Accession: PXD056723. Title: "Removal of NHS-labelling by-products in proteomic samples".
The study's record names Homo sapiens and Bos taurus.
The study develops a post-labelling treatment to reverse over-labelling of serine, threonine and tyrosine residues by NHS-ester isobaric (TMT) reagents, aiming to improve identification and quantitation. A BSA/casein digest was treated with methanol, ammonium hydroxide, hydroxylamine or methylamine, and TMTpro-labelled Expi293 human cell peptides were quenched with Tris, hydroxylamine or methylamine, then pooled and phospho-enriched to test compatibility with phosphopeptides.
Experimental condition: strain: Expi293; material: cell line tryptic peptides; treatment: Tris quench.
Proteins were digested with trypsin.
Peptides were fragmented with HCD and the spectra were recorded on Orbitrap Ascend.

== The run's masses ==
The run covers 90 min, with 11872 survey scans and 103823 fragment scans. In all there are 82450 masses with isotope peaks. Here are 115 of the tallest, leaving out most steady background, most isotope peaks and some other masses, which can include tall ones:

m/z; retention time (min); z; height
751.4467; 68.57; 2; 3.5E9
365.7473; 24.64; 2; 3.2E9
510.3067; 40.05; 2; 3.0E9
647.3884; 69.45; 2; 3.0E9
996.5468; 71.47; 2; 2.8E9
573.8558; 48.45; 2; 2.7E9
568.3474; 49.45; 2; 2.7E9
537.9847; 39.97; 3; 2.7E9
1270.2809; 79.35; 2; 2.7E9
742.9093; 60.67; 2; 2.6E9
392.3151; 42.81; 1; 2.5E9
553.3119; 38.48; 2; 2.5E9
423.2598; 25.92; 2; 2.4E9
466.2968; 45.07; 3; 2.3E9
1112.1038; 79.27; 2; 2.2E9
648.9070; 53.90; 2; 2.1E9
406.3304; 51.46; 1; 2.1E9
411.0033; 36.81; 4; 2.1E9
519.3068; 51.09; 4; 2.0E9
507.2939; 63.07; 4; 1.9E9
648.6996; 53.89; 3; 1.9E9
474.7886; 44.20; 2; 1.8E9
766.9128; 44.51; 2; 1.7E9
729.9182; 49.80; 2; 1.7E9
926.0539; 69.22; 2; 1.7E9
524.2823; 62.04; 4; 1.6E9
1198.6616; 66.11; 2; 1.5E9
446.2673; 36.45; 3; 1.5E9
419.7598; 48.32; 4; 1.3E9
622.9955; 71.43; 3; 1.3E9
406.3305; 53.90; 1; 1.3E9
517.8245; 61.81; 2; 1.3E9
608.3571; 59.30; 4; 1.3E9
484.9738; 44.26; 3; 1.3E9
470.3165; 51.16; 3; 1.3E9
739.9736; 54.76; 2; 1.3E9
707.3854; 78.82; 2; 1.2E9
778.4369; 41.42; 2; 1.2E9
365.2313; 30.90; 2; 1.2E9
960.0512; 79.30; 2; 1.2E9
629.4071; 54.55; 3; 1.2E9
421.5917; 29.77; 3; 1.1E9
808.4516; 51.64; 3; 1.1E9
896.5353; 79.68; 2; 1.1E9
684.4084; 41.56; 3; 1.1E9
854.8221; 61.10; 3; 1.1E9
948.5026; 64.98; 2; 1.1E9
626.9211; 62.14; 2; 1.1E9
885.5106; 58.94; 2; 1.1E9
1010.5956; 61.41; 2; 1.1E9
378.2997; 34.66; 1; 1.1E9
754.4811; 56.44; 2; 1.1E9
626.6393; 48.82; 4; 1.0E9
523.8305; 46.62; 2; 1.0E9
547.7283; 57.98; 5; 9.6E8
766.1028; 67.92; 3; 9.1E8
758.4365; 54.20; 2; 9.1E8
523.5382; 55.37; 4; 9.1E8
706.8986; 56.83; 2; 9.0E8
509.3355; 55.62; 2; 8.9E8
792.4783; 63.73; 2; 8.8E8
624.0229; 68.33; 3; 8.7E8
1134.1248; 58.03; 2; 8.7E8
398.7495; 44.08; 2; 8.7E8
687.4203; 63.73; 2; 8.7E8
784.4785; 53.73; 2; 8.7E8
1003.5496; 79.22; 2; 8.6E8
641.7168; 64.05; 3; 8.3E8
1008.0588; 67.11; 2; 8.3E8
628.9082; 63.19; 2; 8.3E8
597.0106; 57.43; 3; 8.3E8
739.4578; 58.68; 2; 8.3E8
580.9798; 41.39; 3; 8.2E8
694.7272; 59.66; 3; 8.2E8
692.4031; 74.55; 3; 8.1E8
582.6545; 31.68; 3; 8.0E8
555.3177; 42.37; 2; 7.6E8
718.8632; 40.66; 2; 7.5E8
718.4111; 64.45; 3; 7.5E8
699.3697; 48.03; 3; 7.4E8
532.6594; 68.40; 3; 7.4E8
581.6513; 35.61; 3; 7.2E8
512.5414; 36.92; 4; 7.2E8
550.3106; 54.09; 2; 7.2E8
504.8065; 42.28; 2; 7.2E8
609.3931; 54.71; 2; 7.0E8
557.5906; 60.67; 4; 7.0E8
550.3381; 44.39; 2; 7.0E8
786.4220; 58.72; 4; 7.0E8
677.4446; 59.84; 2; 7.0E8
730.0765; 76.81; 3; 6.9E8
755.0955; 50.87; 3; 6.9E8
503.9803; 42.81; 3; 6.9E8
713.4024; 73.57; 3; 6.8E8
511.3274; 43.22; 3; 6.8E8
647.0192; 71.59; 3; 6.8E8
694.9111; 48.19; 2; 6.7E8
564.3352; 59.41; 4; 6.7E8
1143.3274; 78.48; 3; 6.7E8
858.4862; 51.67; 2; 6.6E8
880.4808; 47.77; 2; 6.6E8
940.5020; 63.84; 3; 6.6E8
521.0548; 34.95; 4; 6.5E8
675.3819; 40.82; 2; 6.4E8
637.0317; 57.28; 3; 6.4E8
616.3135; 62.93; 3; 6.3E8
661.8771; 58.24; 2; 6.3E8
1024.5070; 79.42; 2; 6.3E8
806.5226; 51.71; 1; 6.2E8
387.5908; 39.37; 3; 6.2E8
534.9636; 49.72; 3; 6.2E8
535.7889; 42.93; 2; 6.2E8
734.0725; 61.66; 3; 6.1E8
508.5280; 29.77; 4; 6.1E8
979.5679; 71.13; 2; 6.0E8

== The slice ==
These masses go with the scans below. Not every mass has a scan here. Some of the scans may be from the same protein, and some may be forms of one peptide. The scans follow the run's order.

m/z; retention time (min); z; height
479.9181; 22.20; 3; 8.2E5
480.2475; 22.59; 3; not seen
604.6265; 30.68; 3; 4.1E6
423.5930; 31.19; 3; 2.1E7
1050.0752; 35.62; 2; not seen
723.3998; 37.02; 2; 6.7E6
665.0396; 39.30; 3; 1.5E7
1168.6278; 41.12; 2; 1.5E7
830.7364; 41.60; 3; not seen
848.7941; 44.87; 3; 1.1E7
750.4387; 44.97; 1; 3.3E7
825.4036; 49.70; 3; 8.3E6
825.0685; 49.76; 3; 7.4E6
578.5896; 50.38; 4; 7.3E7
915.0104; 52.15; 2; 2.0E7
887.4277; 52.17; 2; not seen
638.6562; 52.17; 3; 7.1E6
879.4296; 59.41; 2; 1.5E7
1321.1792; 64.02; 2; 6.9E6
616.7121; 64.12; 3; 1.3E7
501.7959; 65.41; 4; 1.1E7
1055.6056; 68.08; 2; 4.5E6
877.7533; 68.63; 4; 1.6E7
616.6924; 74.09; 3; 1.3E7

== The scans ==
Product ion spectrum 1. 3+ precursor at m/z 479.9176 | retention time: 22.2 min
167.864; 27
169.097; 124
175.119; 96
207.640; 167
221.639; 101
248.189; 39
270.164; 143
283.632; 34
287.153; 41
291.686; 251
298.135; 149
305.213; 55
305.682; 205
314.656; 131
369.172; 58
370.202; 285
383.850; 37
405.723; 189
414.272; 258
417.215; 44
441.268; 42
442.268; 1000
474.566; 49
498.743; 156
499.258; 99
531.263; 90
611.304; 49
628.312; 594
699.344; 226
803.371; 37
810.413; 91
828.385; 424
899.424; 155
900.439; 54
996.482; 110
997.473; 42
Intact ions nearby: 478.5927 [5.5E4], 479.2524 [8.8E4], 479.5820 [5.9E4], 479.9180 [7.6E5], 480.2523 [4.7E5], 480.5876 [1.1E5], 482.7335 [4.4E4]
Marked peaks: 175.119 -> y1, 417.215 -> y4, 531.263 -> y5, 628.312 -> y6, 314.656 -> y6++, 699.344 -> y7, 828.385 -> y8, 899.424 -> y9, 996.482 -> y10, 498.743 -> y10++, 442.268 -> b1, 221.639 -> b1++, 270.164 -> b2++, 305.682 -> b3++, 370.202 -> b4++, 405.723 -> b5++, 414.272 -> a1, 169.097 -> int. PA, 298.135 -> int. PAE, 369.172 -> int. PAEA, 305.213 -> whole tag
Best hit: [TMTpro]-HPAEAPNNGAR
Confidence: 0.99
Competing matches: n/a
From: Insulin receptor substrate 4 (IRS4, O14654)

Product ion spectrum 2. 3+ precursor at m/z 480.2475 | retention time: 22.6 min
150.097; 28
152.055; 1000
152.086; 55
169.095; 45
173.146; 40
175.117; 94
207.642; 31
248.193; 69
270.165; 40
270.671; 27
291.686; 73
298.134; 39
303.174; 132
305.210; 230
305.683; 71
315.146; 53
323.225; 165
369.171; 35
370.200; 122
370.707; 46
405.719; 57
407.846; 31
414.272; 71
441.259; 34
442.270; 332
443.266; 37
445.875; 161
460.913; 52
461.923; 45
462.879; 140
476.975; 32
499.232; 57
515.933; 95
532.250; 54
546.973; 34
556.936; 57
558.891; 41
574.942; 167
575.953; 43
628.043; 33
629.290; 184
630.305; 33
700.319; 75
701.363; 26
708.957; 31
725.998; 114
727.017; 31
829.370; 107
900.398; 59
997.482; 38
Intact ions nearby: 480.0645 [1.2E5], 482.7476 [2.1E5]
Compared with scan 1, the neutral mass is about 0.99 Da heavier. Recurring here: scan 1's b1, b2++, b3++, b4++, b5++ and y1. Moved by the same mass, divided by the ion's charge: scan 1's y5 to 532.250, y6 to 629.290, y6++ to 315.146, y7 to 700.319, y8 to 829.370.
Marked peaks: 175.117 -> y1, 303.174 -> y3, 532.250 -> y5, 629.290 -> y6, 315.146 -> y6++, 700.319 -> y7, 829.370 -> y8, 900.398 -> y9, 499.232 -> y10++, 442.270 -> b1, 270.165 -> b2++, 305.683 -> b3++, 370.200 -> b4++, 405.719 -> b5++, 414.272 -> a1, 298.134 -> int. PAE, 369.171 -> int. PAEA, 305.210 -> whole tag
Best hit: [TMTpro]-HPAEAPNN[Deamidated]GAR
Confidence: 0.95
Competing matches: n/a
From: Insulin receptor substrate 4 (IRS4, O14654)

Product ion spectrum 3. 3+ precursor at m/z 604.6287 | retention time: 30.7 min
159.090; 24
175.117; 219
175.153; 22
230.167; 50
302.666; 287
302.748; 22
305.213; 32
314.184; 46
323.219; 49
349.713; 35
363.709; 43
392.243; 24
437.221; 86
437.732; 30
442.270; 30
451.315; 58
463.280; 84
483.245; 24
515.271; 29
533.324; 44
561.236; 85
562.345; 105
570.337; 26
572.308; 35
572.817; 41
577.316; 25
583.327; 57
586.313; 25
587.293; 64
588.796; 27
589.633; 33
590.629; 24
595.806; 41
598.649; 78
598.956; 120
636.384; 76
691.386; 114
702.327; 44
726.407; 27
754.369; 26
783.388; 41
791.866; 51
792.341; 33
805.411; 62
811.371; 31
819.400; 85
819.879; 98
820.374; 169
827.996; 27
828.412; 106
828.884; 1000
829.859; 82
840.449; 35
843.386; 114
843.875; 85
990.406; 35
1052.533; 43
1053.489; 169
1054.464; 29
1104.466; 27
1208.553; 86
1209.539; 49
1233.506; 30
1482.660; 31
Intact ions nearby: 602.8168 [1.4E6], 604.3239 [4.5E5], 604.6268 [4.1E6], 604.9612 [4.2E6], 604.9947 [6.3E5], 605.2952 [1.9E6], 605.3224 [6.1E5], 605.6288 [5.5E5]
Marked peaks: 175.117 -> y1, 302.666 -> y4++, 561.236 -> y8++, 392.243 -> b1, 463.280 -> b2, 562.345 -> b3, 691.386 -> b4, 1208.553 -> b8, 586.313 -> y4-H2O, 587.293 -> y4-NH3, 702.327 -> y5-NH3, 990.406 -> y7-NH3, 1104.466 -> y8-NH3, 1233.506 -> y9-NH3, 598.956 -> p-NH3+++, 159.090 -> Imm-W, 305.213 -> whole tag
Best hit: [TMTpro]-SAVENC[Carbamidomethyl]QDSWRR
Confidence: 0.99
Competing matches: n/a
From: 6-phosphogluconate dehydrogenase, decarboxylating (PGD, P52209)

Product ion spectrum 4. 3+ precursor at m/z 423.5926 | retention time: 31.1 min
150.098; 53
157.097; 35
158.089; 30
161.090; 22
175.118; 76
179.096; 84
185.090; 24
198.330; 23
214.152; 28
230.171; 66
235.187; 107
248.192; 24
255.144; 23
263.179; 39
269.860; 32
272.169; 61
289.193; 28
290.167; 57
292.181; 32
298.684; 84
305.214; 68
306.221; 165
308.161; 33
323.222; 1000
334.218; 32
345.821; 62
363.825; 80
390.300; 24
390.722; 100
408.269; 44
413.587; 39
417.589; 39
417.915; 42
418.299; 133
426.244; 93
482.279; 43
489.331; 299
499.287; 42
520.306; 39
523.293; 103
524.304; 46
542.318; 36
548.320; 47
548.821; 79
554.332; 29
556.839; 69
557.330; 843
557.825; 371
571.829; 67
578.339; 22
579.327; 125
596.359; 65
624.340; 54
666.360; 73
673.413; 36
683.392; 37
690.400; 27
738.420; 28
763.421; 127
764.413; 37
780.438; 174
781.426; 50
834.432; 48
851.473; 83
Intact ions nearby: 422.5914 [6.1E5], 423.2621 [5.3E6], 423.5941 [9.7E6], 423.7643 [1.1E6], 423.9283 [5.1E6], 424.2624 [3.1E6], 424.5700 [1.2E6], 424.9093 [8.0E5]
Marked peaks: 175.118 -> y1, 272.169 -> y2, 596.359 -> y5, 298.684 -> y5++, 683.392 -> y6, 780.438 -> y7, 390.722 -> y7++, 851.473 -> y8, 426.244 -> y8++, 418.299 -> b1, 489.331 -> b2, 673.413 -> b4, 158.089 -> y1-NH3, 255.144 -> y2-NH3, 482.279 -> y4-NH3, 579.327 -> y5-NH3, 290.167 -> y5-NH3++, 666.360 -> y6-NH3, 763.421 -> y7-NH3, 390.300 -> a1, 417.589 -> p-H2O+++, 417.915 -> p-NH3+++, 305.214 -> whole tag
Best hit: [TMTpro]-LAPSPARPR
Confidence: 0.99
Competing matches: n/a
From: Insulin receptor substrate 4 (IRS4, O14654)

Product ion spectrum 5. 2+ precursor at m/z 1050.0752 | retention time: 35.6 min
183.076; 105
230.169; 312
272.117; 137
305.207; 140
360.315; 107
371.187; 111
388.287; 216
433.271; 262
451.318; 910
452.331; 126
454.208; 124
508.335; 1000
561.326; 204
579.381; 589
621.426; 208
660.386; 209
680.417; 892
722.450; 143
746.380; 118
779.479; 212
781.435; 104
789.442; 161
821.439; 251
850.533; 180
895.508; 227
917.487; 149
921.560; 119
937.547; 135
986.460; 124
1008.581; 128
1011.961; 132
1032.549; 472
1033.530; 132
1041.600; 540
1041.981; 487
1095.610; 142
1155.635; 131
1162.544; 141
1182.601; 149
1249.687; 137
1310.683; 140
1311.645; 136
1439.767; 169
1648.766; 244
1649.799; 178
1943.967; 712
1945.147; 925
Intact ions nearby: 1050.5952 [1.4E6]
Marked peaks: 451.318 -> y1, 621.426 -> y3, 850.533 -> y5, 937.547 -> y6, 1008.581 -> y7, 1439.767 -> y11, 433.271 -> b1, 561.326 -> b2, 789.442 -> b4, 917.487 -> b5
Best hit: [TMTpro]-QQVEQSSASQTGIK[TMTpro]
Confidence: 0.98
Competing matches: n/a
From: Serine/threonine-protein kinase WNK1 (WNK1, Q9H4A3)

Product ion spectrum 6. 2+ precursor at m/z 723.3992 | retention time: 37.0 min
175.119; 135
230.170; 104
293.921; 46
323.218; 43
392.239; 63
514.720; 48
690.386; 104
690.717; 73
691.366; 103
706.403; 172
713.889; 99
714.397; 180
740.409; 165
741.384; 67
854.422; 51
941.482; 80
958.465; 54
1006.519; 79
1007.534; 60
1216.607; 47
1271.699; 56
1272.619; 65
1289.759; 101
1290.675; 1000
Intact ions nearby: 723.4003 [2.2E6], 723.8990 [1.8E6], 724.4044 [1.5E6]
Marked peaks: 175.119 -> y1, 740.409 -> y7, 941.482 -> y9, 392.239 -> b1, 706.403 -> b4, 1271.699 -> b10, 714.397 -> p-H2O++
Best hit: [TMTpro]-SISNPPGSNLR
Confidence: 0.75
Competing matches: n/a
From: Serine/threonine-protein kinase WNK1 (WNK1, Q9H4A3), if the peptide is right

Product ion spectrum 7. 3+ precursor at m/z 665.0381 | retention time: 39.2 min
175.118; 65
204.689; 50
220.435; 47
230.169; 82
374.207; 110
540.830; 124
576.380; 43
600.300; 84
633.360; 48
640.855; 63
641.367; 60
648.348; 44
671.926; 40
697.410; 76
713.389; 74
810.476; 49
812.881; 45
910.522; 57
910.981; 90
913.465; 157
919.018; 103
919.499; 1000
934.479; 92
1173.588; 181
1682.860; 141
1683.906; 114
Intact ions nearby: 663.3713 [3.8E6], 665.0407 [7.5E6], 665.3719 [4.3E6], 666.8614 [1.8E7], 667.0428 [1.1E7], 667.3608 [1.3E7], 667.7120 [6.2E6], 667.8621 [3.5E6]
Marked peaks: 175.118 -> y1, 374.207 -> y4, 600.300 -> y6, 713.389 -> y7, 913.465 -> y9, 540.830 -> b4++, 640.855 -> b6++, 697.410 -> b7++
Best hit: [TMTpro]-EVK[TMTpro]DAEIPEGAAR
Confidence: 0.90
Competing matches: n/a
From: Insulin receptor substrate 4 (IRS4, O14654)

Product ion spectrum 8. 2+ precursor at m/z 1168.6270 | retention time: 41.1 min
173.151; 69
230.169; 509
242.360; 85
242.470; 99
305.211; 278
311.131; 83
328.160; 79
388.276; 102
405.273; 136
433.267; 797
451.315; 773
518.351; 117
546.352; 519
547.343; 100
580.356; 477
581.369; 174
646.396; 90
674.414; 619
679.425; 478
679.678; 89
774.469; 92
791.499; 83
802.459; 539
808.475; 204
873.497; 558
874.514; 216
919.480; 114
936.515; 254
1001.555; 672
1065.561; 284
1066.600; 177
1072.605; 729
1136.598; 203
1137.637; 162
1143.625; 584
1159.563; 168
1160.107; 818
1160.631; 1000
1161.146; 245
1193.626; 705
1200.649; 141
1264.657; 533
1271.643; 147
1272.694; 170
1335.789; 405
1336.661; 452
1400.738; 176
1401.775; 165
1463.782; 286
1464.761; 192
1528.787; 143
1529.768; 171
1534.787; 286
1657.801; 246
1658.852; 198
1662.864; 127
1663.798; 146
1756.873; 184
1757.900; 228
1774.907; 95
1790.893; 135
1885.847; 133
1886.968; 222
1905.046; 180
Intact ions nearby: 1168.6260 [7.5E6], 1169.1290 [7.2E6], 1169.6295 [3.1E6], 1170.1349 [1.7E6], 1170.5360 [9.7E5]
Marked peaks: 451.315 -> y1, 580.356 -> y2, 679.425 -> y3, 808.475 -> y4, 936.515 -> y5, 1065.561 -> y6, 1136.598 -> y7, 1193.626 -> y8, 1264.657 -> y9, 1463.782 -> y11, 1534.787 -> y12, 1662.864 -> y13, 1790.893 -> y14, 433.267 -> b1, 546.352 -> b2, 674.414 -> b3, 802.459 -> b4, 873.497 -> b5, 1001.555 -> b6, 1072.605 -> b7, 1143.625 -> b8, 1200.649 -> b9, 1400.738 -> b11, 1528.787 -> b12, 1657.801 -> b13, 1756.873 -> b14, 919.480 -> y5-NH3, 1886.968 -> y15-NH3, 405.273 -> a1, 518.351 -> a2, 774.469 -> a4, 1160.107 -> p-NH3++, 328.160 -> int. QQA, 305.211 -> whole tag
Best hit: [TMTpro]-QLQQAQAAGAEQEVEK[TMTpro]
Confidence: 0.99
Competing matches: n/a
From: Flap endonuclease 1 (FEN1, P39748)

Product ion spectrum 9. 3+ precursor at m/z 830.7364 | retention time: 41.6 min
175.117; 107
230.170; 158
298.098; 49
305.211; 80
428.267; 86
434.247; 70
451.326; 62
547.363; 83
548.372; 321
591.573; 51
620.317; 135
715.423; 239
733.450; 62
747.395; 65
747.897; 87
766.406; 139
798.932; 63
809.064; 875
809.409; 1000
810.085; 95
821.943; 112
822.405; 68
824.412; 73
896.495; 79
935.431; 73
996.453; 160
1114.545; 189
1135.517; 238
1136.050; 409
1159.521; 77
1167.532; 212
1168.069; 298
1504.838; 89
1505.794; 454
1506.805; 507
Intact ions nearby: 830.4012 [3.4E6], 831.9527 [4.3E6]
Marked peaks: 175.117 -> y1, 428.267 -> y4++, 747.395 -> y9++, 620.317 -> b3, 996.453 -> b7, 1159.521 -> b8, 824.412 -> p-H2O+++, 747.897 -> y9++ iso1
Best hit: [TMTpro]-EADSSSDYVNM[Oxidation]DFTK[TMTpro]R isolated at M+1
Confidence: 0.60
Competing matches: n/a
From: Insulin receptor substrate 4 (IRS4, O14654), if the peptide is right

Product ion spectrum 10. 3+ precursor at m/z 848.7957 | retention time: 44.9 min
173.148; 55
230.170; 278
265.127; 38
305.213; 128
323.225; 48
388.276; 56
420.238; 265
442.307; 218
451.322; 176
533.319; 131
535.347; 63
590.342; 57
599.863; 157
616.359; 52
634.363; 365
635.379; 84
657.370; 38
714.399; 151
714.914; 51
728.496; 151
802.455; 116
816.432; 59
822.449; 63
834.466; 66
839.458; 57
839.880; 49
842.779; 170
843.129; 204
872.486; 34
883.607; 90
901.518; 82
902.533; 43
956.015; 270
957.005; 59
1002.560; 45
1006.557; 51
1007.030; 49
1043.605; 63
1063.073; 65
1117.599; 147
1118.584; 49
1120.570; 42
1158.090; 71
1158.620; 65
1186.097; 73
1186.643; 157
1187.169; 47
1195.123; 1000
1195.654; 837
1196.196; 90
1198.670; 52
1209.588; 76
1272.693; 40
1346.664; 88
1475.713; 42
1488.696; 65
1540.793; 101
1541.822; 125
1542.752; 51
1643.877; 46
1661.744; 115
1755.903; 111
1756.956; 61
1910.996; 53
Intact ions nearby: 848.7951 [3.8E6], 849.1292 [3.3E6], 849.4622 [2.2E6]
Marked peaks: 451.322 -> y1, 883.607 -> y2, 442.307 -> y2++, 535.347 -> y4++, 599.863 -> y5++, 657.370 -> y6++, 714.399 -> y7++, 1643.877 -> y9, 822.449 -> y9++, 1910.996 -> y12, 956.015 -> y12++, 1006.557 -> y13++, 1063.073 -> y14++, 420.238 -> b1, 533.319 -> b2, 634.363 -> b3, 802.455 -> b5, 901.518 -> b6, 1002.560 -> b7, 1117.599 -> b8, 1346.664 -> b10, 1475.713 -> b11, 1661.744 -> b13, 616.359 -> b3-H2O, 842.779 -> p-H2O+++, 843.129 -> p-NH3+++, 1272.693 -> p++, 305.213 -> whole tag
Best hit: [TMTpro]-DLTPAVTDNDEADK[TMTpro]K[TMTpro]
Confidence: 0.99
Competing matches: n/a
From: Selenocysteine-specific elongation factor (EEFSEC, P57772)

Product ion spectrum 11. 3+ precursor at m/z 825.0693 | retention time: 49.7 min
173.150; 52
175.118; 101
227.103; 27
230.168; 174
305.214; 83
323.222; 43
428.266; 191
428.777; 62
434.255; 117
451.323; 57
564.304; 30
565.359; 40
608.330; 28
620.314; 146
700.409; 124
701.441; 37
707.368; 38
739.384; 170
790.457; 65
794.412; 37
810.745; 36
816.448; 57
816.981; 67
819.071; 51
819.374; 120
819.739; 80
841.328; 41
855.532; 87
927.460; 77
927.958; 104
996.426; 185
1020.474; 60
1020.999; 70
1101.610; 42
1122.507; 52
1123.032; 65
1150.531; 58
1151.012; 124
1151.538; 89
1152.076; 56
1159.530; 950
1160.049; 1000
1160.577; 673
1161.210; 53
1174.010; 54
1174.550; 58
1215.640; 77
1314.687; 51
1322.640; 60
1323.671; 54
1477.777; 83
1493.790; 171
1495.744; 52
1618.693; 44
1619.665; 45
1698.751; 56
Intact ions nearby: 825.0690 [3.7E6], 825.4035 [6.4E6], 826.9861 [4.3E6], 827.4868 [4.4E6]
Marked peaks: 175.118 -> y1, 855.532 -> y4, 428.266 -> y4++, 1101.610 -> y6, 1215.640 -> y7, 608.330 -> y7++, 1314.687 -> y8, 1477.777 -> y9, 739.384 -> y9++, 927.460 -> y13++, 1020.474 -> y15++, 434.255 -> b1, 620.314 -> b3, 996.426 -> b7, 1159.530 -> b8, 1618.693 -> b12, 819.071 -> p-H2O+++, 305.214 -> whole tag, 927.958 -> y13++ iso1
Best hit: [TMTpro]-EADSSSDYVNMDFTK[TMTpro]R
Confidence: 0.99
Competing matches: n/a
From: Insulin receptor substrate 4 (IRS4, O14654)

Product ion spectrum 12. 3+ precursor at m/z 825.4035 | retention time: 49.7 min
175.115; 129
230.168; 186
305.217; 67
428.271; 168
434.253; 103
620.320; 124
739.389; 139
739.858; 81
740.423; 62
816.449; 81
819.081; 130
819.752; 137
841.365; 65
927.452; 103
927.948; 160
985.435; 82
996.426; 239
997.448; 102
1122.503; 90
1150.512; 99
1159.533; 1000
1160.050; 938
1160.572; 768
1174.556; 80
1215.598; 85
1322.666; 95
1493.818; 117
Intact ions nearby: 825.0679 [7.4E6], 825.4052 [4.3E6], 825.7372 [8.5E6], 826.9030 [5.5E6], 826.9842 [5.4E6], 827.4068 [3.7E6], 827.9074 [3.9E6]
Marked peaks: 428.271 -> y4++, 739.389 -> y9++, 927.452 -> y13++, 434.253 -> b1, 620.320 -> b3, 996.426 -> b7, 819.081 -> p-H2O+++, 927.948 -> y13++ iso1
Best hit: [TMTpro]-EADSSSDYVNMDFTK[TMTpro]R isolated at M+1
Confidence: 0.85
Competing matches: n/a
From: Insulin receptor substrate 4 (IRS4, O14654)

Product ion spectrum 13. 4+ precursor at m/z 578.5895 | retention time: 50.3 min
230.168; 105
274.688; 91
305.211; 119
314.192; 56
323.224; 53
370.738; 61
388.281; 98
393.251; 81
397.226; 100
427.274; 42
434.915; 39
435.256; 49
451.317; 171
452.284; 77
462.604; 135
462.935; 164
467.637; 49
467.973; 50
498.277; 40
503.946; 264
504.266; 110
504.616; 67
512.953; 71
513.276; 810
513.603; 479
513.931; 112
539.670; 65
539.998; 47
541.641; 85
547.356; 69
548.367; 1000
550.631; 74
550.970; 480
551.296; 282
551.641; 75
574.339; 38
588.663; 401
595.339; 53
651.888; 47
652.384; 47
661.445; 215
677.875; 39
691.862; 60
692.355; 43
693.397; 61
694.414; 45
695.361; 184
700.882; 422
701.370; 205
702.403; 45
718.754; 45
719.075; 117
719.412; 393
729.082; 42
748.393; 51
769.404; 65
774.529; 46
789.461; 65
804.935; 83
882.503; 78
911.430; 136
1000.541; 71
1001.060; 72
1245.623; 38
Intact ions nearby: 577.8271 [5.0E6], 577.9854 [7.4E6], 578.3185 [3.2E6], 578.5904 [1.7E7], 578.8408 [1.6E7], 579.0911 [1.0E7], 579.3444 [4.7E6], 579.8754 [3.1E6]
Marked peaks: 451.317 -> y1, 548.367 -> y2, 274.688 -> y2++, 661.445 -> y3, 774.529 -> y4, 467.637 -> y7+++, 539.670 -> y9+++, 452.284 -> b1, 695.361 -> b3, 911.430 -> b5, 700.882 -> b7++, 769.404 -> b8++, 513.276 -> b8+++, 550.970 -> b9+++, 882.503 -> b10++, 588.663 -> b10+++, 691.862 -> b7-H2O++, 692.355 -> b7-NH3++, 574.339 -> p-NH3++++, 305.211 -> whole tag, 467.973 -> y7+++ iso1
Best hit: [TMTpro]-FQDTDGK[TMTpro]HLLPK[TMTpro]
Confidence: 0.99
Competing matches: n/a
From: 6-phosphogluconate dehydrogenase, decarboxylating (PGD, P52209)

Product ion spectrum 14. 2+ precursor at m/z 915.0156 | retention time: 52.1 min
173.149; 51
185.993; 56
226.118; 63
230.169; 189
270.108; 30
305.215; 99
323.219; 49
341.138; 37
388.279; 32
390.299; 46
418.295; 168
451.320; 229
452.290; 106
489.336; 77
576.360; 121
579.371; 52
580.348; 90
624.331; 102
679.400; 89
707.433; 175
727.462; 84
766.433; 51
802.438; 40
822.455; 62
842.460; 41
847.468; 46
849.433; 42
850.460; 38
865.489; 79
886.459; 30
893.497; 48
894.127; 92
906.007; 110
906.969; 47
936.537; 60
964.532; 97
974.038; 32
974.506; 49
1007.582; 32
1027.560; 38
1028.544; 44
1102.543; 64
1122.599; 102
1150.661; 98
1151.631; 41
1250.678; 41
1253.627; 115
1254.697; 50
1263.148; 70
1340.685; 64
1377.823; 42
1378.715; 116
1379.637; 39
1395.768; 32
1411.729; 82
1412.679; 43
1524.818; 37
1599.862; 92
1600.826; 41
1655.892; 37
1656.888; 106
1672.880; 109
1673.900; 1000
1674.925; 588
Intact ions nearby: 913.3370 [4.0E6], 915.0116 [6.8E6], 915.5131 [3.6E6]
Marked peaks: 451.320 -> y1, 579.371 -> y2, 707.433 -> y4, 822.455 -> y5, 893.497 -> y6, 964.532 -> y7, 1150.661 -> y9, 452.290 -> b1, 580.348 -> b2, 679.400 -> b3, 766.433 -> b4, 865.489 -> b5, 936.537 -> b6, 1007.582 -> b7, 1122.599 -> b8, 1250.678 -> b10, 1378.715 -> b11, 906.007 -> p-H2O++, 305.215 -> whole tag
Best hit: [TMTpro]-FQVSVAADGAQK[TMTpro]
Confidence: 0.99
Competing matches: n/a
From: Serine/threonine-protein kinase WNK1 (WNK1, Q9H4A3)

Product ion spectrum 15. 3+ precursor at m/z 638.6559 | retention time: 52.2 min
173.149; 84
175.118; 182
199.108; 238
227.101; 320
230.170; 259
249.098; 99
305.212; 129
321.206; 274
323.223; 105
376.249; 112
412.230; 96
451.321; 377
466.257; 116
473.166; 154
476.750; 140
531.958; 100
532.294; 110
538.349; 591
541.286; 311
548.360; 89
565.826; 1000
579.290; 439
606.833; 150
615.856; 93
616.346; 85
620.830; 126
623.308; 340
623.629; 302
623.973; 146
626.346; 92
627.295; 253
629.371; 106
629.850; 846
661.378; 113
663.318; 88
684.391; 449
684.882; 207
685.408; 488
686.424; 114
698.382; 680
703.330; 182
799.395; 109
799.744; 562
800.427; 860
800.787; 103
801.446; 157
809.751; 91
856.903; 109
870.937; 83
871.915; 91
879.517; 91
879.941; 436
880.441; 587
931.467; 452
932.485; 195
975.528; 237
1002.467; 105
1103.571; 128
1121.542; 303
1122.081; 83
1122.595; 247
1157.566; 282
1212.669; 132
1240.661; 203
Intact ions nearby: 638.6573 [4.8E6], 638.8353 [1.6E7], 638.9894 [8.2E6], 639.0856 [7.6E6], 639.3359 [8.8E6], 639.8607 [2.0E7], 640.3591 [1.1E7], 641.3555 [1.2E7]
Marked peaks: 175.118 -> y1, 412.230 -> y6++, 476.750 -> y7++, 627.295 -> y10++, 376.249 -> b1, 661.378 -> b4, 305.212 -> whole tag
Best hit: [TMTpro]-AIGDGEDEMLFTRR
Confidence: 0.90
Competing matches: n/a
From: Insulin receptor substrate 4 (IRS4, O14654)

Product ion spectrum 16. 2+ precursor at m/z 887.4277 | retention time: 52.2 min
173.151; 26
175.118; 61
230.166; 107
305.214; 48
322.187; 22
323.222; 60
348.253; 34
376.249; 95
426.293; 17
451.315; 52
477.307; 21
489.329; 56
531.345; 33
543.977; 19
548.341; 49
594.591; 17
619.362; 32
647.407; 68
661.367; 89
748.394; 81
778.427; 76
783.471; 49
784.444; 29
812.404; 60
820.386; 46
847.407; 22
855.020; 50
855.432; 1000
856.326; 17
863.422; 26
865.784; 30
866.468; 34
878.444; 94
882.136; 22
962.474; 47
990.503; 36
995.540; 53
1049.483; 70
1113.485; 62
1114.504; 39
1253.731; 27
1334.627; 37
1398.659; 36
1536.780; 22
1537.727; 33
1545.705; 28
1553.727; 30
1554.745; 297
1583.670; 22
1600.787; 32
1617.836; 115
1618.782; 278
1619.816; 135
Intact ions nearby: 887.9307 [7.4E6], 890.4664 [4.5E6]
Marked peaks: 175.118 -> y1, 812.404 -> y6, 1113.485 -> y9, 376.249 -> b1, 489.329 -> b2, 962.474 -> b7, 748.394 -> y6-CH4SO, 863.422 -> y7-CH4SO, 1049.483 -> y9-CH4SO, 1334.627 -> y12-CH4SO, 348.253 -> a1, 855.432 -> p-CH4SO++, 878.444 -> p-H2O++, 305.214 -> whole tag
Best hit: [TMTpro]-AIGDGEDEM[Oxidation]LFTR
Confidence: 0.90
Competing matches: n/a
From: Insulin receptor substrate 4 (IRS4, O14654)

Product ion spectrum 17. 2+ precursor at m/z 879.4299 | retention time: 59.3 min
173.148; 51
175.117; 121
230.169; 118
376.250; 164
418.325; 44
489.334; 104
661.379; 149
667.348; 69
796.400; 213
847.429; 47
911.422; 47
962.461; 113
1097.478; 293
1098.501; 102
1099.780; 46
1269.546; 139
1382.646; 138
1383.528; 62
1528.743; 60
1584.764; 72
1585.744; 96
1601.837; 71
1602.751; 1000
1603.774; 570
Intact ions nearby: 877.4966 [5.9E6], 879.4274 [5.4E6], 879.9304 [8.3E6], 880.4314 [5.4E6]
Against scan 16, this peptide measures about 16.00 Da lighter. Recurring here: scan 16's b1, b2, b7 and y1. Moved by the same mass: that scan's y6 to 796.400, y9 to 1097.478.
Marked peaks: 175.117 -> y1, 667.348 -> y5, 796.400 -> y6, 911.422 -> y7, 1097.478 -> y9, 1269.546 -> y11, 1382.646 -> y12, 376.250 -> b1, 489.334 -> b2, 661.379 -> b4, 847.429 -> b6, 962.461 -> b7
Best hit: [TMTpro]-AIGDGEDEMLFTR
Confidence: 0.99
Competing matches: n/a
From: Insulin receptor substrate 4 (IRS4, O14654)

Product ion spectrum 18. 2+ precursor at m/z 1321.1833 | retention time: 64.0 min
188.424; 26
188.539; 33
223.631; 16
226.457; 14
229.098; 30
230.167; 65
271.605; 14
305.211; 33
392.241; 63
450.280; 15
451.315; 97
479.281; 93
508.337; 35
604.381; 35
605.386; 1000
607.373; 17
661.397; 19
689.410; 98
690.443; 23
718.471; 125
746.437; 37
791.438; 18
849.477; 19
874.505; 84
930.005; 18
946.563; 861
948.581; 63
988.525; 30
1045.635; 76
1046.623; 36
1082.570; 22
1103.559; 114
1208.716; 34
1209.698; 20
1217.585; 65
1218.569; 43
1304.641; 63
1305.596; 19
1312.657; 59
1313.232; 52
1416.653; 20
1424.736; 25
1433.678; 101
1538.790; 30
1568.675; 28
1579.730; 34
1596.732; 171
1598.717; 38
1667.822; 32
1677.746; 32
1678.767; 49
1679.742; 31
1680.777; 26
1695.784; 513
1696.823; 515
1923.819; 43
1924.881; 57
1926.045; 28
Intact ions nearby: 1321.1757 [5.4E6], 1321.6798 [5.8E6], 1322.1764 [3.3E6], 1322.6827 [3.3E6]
Marked peaks: 451.315 -> y1, 508.337 -> y2, 605.386 -> y3, 718.471 -> y4, 946.563 -> y6, 1045.635 -> y7, 1208.716 -> y8, 1538.790 -> y11, 392.241 -> b1, 479.281 -> b2, 689.410 -> b4, 746.437 -> b5, 874.505 -> b6, 988.525 -> b7, 1103.559 -> b8, 1217.585 -> b9, 1304.641 -> b10, 1433.678 -> b11, 1596.732 -> b12, 1695.784 -> b13, 1416.653 -> b11-NH3, 1579.730 -> b12-NH3, 1678.767 -> b13-NH3, 1312.657 -> p-NH3++, 229.098 -> int. PM, 305.211 -> whole tag
Best hit: [TMTpro]-SSPLGQNDNSEYVPMLPGK[TMTpro]
Confidence: 0.99
Competing matches: n/a
From: Insulin receptor substrate 4 (IRS4, O14654)

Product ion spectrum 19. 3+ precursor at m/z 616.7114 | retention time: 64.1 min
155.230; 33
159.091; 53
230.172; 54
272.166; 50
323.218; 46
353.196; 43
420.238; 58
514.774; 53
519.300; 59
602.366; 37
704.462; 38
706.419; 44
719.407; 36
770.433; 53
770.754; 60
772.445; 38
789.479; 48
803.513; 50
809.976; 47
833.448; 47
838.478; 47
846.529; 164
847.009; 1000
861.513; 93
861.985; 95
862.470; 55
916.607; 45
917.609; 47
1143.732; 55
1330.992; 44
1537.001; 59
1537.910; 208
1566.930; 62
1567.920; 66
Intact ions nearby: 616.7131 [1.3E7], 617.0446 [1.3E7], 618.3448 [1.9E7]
Marked peaks: 272.166 -> y2, 704.462 -> y3, 916.607 -> y5, 1143.732 -> y7, 420.238 -> b1, 519.300 -> b2, 159.091 -> Imm-W, 917.609 -> y5 iso1
Best hit: [TMTpro]-DVWQVIVK[TMTpro]PR
Confidence: 0.90
Competing matches: n/a
From: Insulin receptor substrate 4 (IRS4, O14654)

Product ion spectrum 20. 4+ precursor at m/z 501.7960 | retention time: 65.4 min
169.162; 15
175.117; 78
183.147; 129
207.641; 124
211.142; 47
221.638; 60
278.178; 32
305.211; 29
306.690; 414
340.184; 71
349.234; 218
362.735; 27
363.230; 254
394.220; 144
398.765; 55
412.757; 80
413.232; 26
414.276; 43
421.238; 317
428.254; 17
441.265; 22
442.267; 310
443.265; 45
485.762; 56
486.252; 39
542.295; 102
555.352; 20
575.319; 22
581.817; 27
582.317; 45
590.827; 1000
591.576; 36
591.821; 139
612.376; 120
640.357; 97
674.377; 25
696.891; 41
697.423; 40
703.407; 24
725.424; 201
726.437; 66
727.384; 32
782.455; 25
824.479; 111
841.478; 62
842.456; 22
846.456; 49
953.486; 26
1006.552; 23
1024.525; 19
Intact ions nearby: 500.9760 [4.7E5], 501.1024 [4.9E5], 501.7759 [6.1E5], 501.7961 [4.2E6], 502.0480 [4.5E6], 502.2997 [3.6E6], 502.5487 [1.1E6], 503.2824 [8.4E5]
Marked peaks: 175.117 -> y1, 841.478 -> y7, 421.238 -> y7++, 485.762 -> y8++, 542.295 -> y9++, 590.827 -> y10++, 394.220 -> y10+++, 640.357 -> y11++, 696.891 -> y12++, 442.267 -> b1, 221.638 -> b1++, 555.352 -> b2, 278.178 -> b2++, 612.376 -> b3, 306.690 -> b3++, 363.230 -> b4++, 727.384 -> y6-NH3, 953.486 -> y8-NH3, 581.817 -> y10-H2O++, 582.317 -> y10-NH3++, 414.276 -> a1, 183.147 -> int. PL-CO, 211.142 -> int. PL, 340.184 -> int. PLE, 305.211 -> whole tag
Best hit: [TMTpro]-HLGLVPLEPGGWLRR
Confidence: 0.99
Competing matches: n/a
From: Insulin receptor substrate 4 (IRS4, O14654)

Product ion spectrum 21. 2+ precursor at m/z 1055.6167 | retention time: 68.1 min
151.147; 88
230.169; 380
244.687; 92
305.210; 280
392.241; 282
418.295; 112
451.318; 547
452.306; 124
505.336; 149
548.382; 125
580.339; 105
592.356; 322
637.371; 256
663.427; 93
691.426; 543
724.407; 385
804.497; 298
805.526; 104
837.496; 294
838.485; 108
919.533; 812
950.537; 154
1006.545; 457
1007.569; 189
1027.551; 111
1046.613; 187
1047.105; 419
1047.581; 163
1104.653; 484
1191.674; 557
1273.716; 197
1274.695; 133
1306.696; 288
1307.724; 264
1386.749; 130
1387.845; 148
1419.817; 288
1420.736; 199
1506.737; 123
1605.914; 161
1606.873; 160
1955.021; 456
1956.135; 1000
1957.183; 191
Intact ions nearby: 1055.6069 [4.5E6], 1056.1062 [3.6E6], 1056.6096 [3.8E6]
Marked peaks: 451.318 -> y1, 637.371 -> y3, 724.407 -> y4, 837.496 -> y5, 1104.653 -> y8, 1191.674 -> y9, 1306.696 -> y10, 1419.817 -> y11, 1605.914 -> y13, 392.241 -> b1, 505.336 -> b2, 592.356 -> b3, 691.426 -> b4, 804.497 -> b5, 919.533 -> b6, 1273.716 -> b10, 663.427 -> a4, 1046.613 -> p-H2O++, 1047.105 -> p-NH3++, 305.210 -> whole tag
Best hit: [TMTpro]-SISVIDSPGILSGEK[TMTpro]
Confidence: 0.90
Competing matches: n/a
From: EH domain-containing protein 4 (EHD4, Q9H223)

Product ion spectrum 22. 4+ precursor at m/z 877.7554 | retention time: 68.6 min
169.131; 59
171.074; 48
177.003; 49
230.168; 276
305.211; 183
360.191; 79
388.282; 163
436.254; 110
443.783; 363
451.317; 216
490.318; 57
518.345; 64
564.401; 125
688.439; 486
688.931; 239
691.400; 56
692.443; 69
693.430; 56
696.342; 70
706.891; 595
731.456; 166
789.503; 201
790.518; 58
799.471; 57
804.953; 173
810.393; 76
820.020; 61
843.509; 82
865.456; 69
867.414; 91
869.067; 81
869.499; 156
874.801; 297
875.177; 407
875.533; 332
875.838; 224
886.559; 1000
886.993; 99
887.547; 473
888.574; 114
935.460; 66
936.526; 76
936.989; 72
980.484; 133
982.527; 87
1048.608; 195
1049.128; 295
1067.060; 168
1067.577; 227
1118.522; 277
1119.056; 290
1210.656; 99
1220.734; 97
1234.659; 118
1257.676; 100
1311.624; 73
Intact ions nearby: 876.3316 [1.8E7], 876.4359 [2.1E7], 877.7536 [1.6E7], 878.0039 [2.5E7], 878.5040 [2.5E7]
Marked peaks: 451.317 -> y1, 564.401 -> y2, 692.443 -> y3, 789.503 -> y4, 886.559 -> y5, 443.783 -> y5++, 688.439 -> y7++, 1048.608 -> y13++, 843.509 -> y14+++, 436.254 -> b1, 696.342 -> b3, 810.393 -> b4, 867.414 -> b5, 980.484 -> b6, 706.891 -> b7++, 804.953 -> b9++, 1067.060 -> b13++, 874.801 -> b15+++, 360.191 -> int. PVY, 305.211 -> whole tag
Best hit: [TMTpro]-MMENGIK[TMTpro]PVYVFDGK[TMTpro]PPQLK[TMTpro]
Confidence: 0.99
Competing matches: n/a
From: Flap endonuclease 1 (FEN1, P39748)

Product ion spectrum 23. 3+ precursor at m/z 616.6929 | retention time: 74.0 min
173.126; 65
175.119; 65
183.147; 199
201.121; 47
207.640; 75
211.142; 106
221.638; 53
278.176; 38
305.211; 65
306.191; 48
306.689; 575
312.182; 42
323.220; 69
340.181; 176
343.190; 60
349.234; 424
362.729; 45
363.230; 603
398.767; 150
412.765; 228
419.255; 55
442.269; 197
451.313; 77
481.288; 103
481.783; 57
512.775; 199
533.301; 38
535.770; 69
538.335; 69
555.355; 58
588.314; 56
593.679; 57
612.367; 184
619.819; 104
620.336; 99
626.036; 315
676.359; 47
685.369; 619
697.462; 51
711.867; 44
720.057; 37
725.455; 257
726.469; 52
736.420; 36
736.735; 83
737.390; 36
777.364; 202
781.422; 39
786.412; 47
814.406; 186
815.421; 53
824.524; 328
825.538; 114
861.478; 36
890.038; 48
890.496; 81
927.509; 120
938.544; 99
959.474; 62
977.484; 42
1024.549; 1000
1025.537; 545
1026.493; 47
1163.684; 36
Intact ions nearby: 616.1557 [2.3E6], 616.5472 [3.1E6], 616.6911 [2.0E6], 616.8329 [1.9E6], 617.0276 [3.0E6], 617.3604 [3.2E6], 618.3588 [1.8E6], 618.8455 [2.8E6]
Compared with scan 20, this peptide measures about 156.10 Da lighter. Recurring here: that scan's b1, b1++, b2, b2++, b3, b3++, b4++ and y1. Shifted by that mass, divided by the ion's charge: that scan's y7 to 685.369 (y6 here), y7++ to 343.190 (y6++ here), y10++ to 512.775 (y9++ here).
Marked peaks: 175.119 -> y1, 588.314 -> y5, 685.369 -> y6, 343.190 -> y6++, 814.406 -> y7, 927.509 -> y8, 1024.549 -> y9, 512.775 -> y9++, 442.269 -> b1, 221.638 -> b1++, 555.355 -> b2, 278.176 -> b2++, 612.367 -> b3, 306.689 -> b3++, 725.455 -> b4, 363.230 -> b4++, 824.524 -> b5, 412.765 -> b5++, 1163.684 -> b8, 697.462 -> a4, 183.147 -> int. PL-CO, 211.142 -> int. PL, 340.181 -> int. PLE, 305.211 -> whole tag
Best hit: [TMTpro]-HLGLVPLEPGGWLR
Confidence: 0.99
Competing matches: n/a
From: Insulin receptor substrate 4 (IRS4, O14654)

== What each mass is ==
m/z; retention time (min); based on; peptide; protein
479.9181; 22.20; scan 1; [TMTpro]-HPAEAPNNGAR; IRS4
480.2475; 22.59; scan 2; [TMTpro]-HPAEAPNN[Deamidated]GAR; IRS4
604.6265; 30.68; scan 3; [TMTpro]-SAVENC[Carbamidomethyl]QDSWRR; PGD
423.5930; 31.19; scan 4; [TMTpro]-LAPSPARPR; IRS4
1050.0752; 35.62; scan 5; [TMTpro]-QQVEQSSASQTGIK[TMTpro]; WNK1
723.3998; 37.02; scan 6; [TMTpro]-SISNPPGSNLR (uncertain); WNK1, if the peptide is right
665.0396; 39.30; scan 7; [TMTpro]-EVK[TMTpro]DAEIPEGAAR; IRS4
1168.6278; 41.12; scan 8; [TMTpro]-QLQQAQAAGAEQEVEK[TMTpro]; FEN1
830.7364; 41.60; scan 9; [TMTpro]-EADSSSDYVNM[Oxidation]DFTK[TMTpro]R isolated at M+1 (uncertain); IRS4, if the peptide is right
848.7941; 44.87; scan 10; [TMTpro]-DLTPAVTDNDEADK[TMTpro]K[TMTpro]; EEFSEC
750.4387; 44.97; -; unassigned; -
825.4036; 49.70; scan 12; [TMTpro]-EADSSSDYVNMDFTK[TMTpro]R isolated at M+1; IRS4
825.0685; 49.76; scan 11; [TMTpro]-EADSSSDYVNMDFTK[TMTpro]R; IRS4
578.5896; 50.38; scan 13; [TMTpro]-FQDTDGK[TMTpro]HLLPK[TMTpro]; PGD
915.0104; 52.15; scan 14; [TMTpro]-FQVSVAADGAQK[TMTpro]; WNK1
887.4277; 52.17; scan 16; [TMTpro]-AIGDGEDEM[Oxidation]LFTR; IRS4
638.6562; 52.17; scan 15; [TMTpro]-AIGDGEDEMLFTRR; IRS4
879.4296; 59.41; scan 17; [TMTpro]-AIGDGEDEMLFTR; IRS4
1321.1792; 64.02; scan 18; [TMTpro]-SSPLGQNDNSEYVPMLPGK[TMTpro]; IRS4
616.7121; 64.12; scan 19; [TMTpro]-DVWQVIVK[TMTpro]PR; IRS4
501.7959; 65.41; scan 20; [TMTpro]-HLGLVPLEPGGWLRR; IRS4
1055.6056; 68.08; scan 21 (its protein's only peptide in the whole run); [TMTpro]-SISVIDSPGILSGEK[TMTpro]; EHD4 (rests on one peptide)
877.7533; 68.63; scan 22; [TMTpro]-MMENGIK[TMTpro]PVYVFDGK[TMTpro]PPQLK[TMTpro]; FEN1
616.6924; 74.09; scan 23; [TMTpro]-HLGLVPLEPGGWLR; IRS4

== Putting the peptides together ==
- Scans 1, 2, 4, 7, 11, 12, 15, 16, 17, 18, 19, 20 and 23: 10 peptides of Insulin receptor substrate 4 (IRS4, O14654). These scans cover residues 233-242, 360-374, 385-398, 436-455, 672-684, 817-835 and 914-929 of its 1257 residues. Scan 9 may belong here too.
- Scans 3 and 13: 2 peptides of 6-phosphogluconate dehydrogenase, decarboxylating (PGD, P52209). These scans cover residues 242-253 and 397-408 of its 483 residues.
- Scans 5 and 14: 2 peptides of Serine/threonine-protein kinase WNK1 (WNK1, Q9H4A3). These scans cover residues 591-604 and 1860-1871 of its 2382 residues. Scan 6 may belong here too.
- Scans 8 and 22: 2 peptides of Flap endonuclease 1 (FEN1, P39748). These scans cover residues 74-93 and 110-125 of its 380 residues.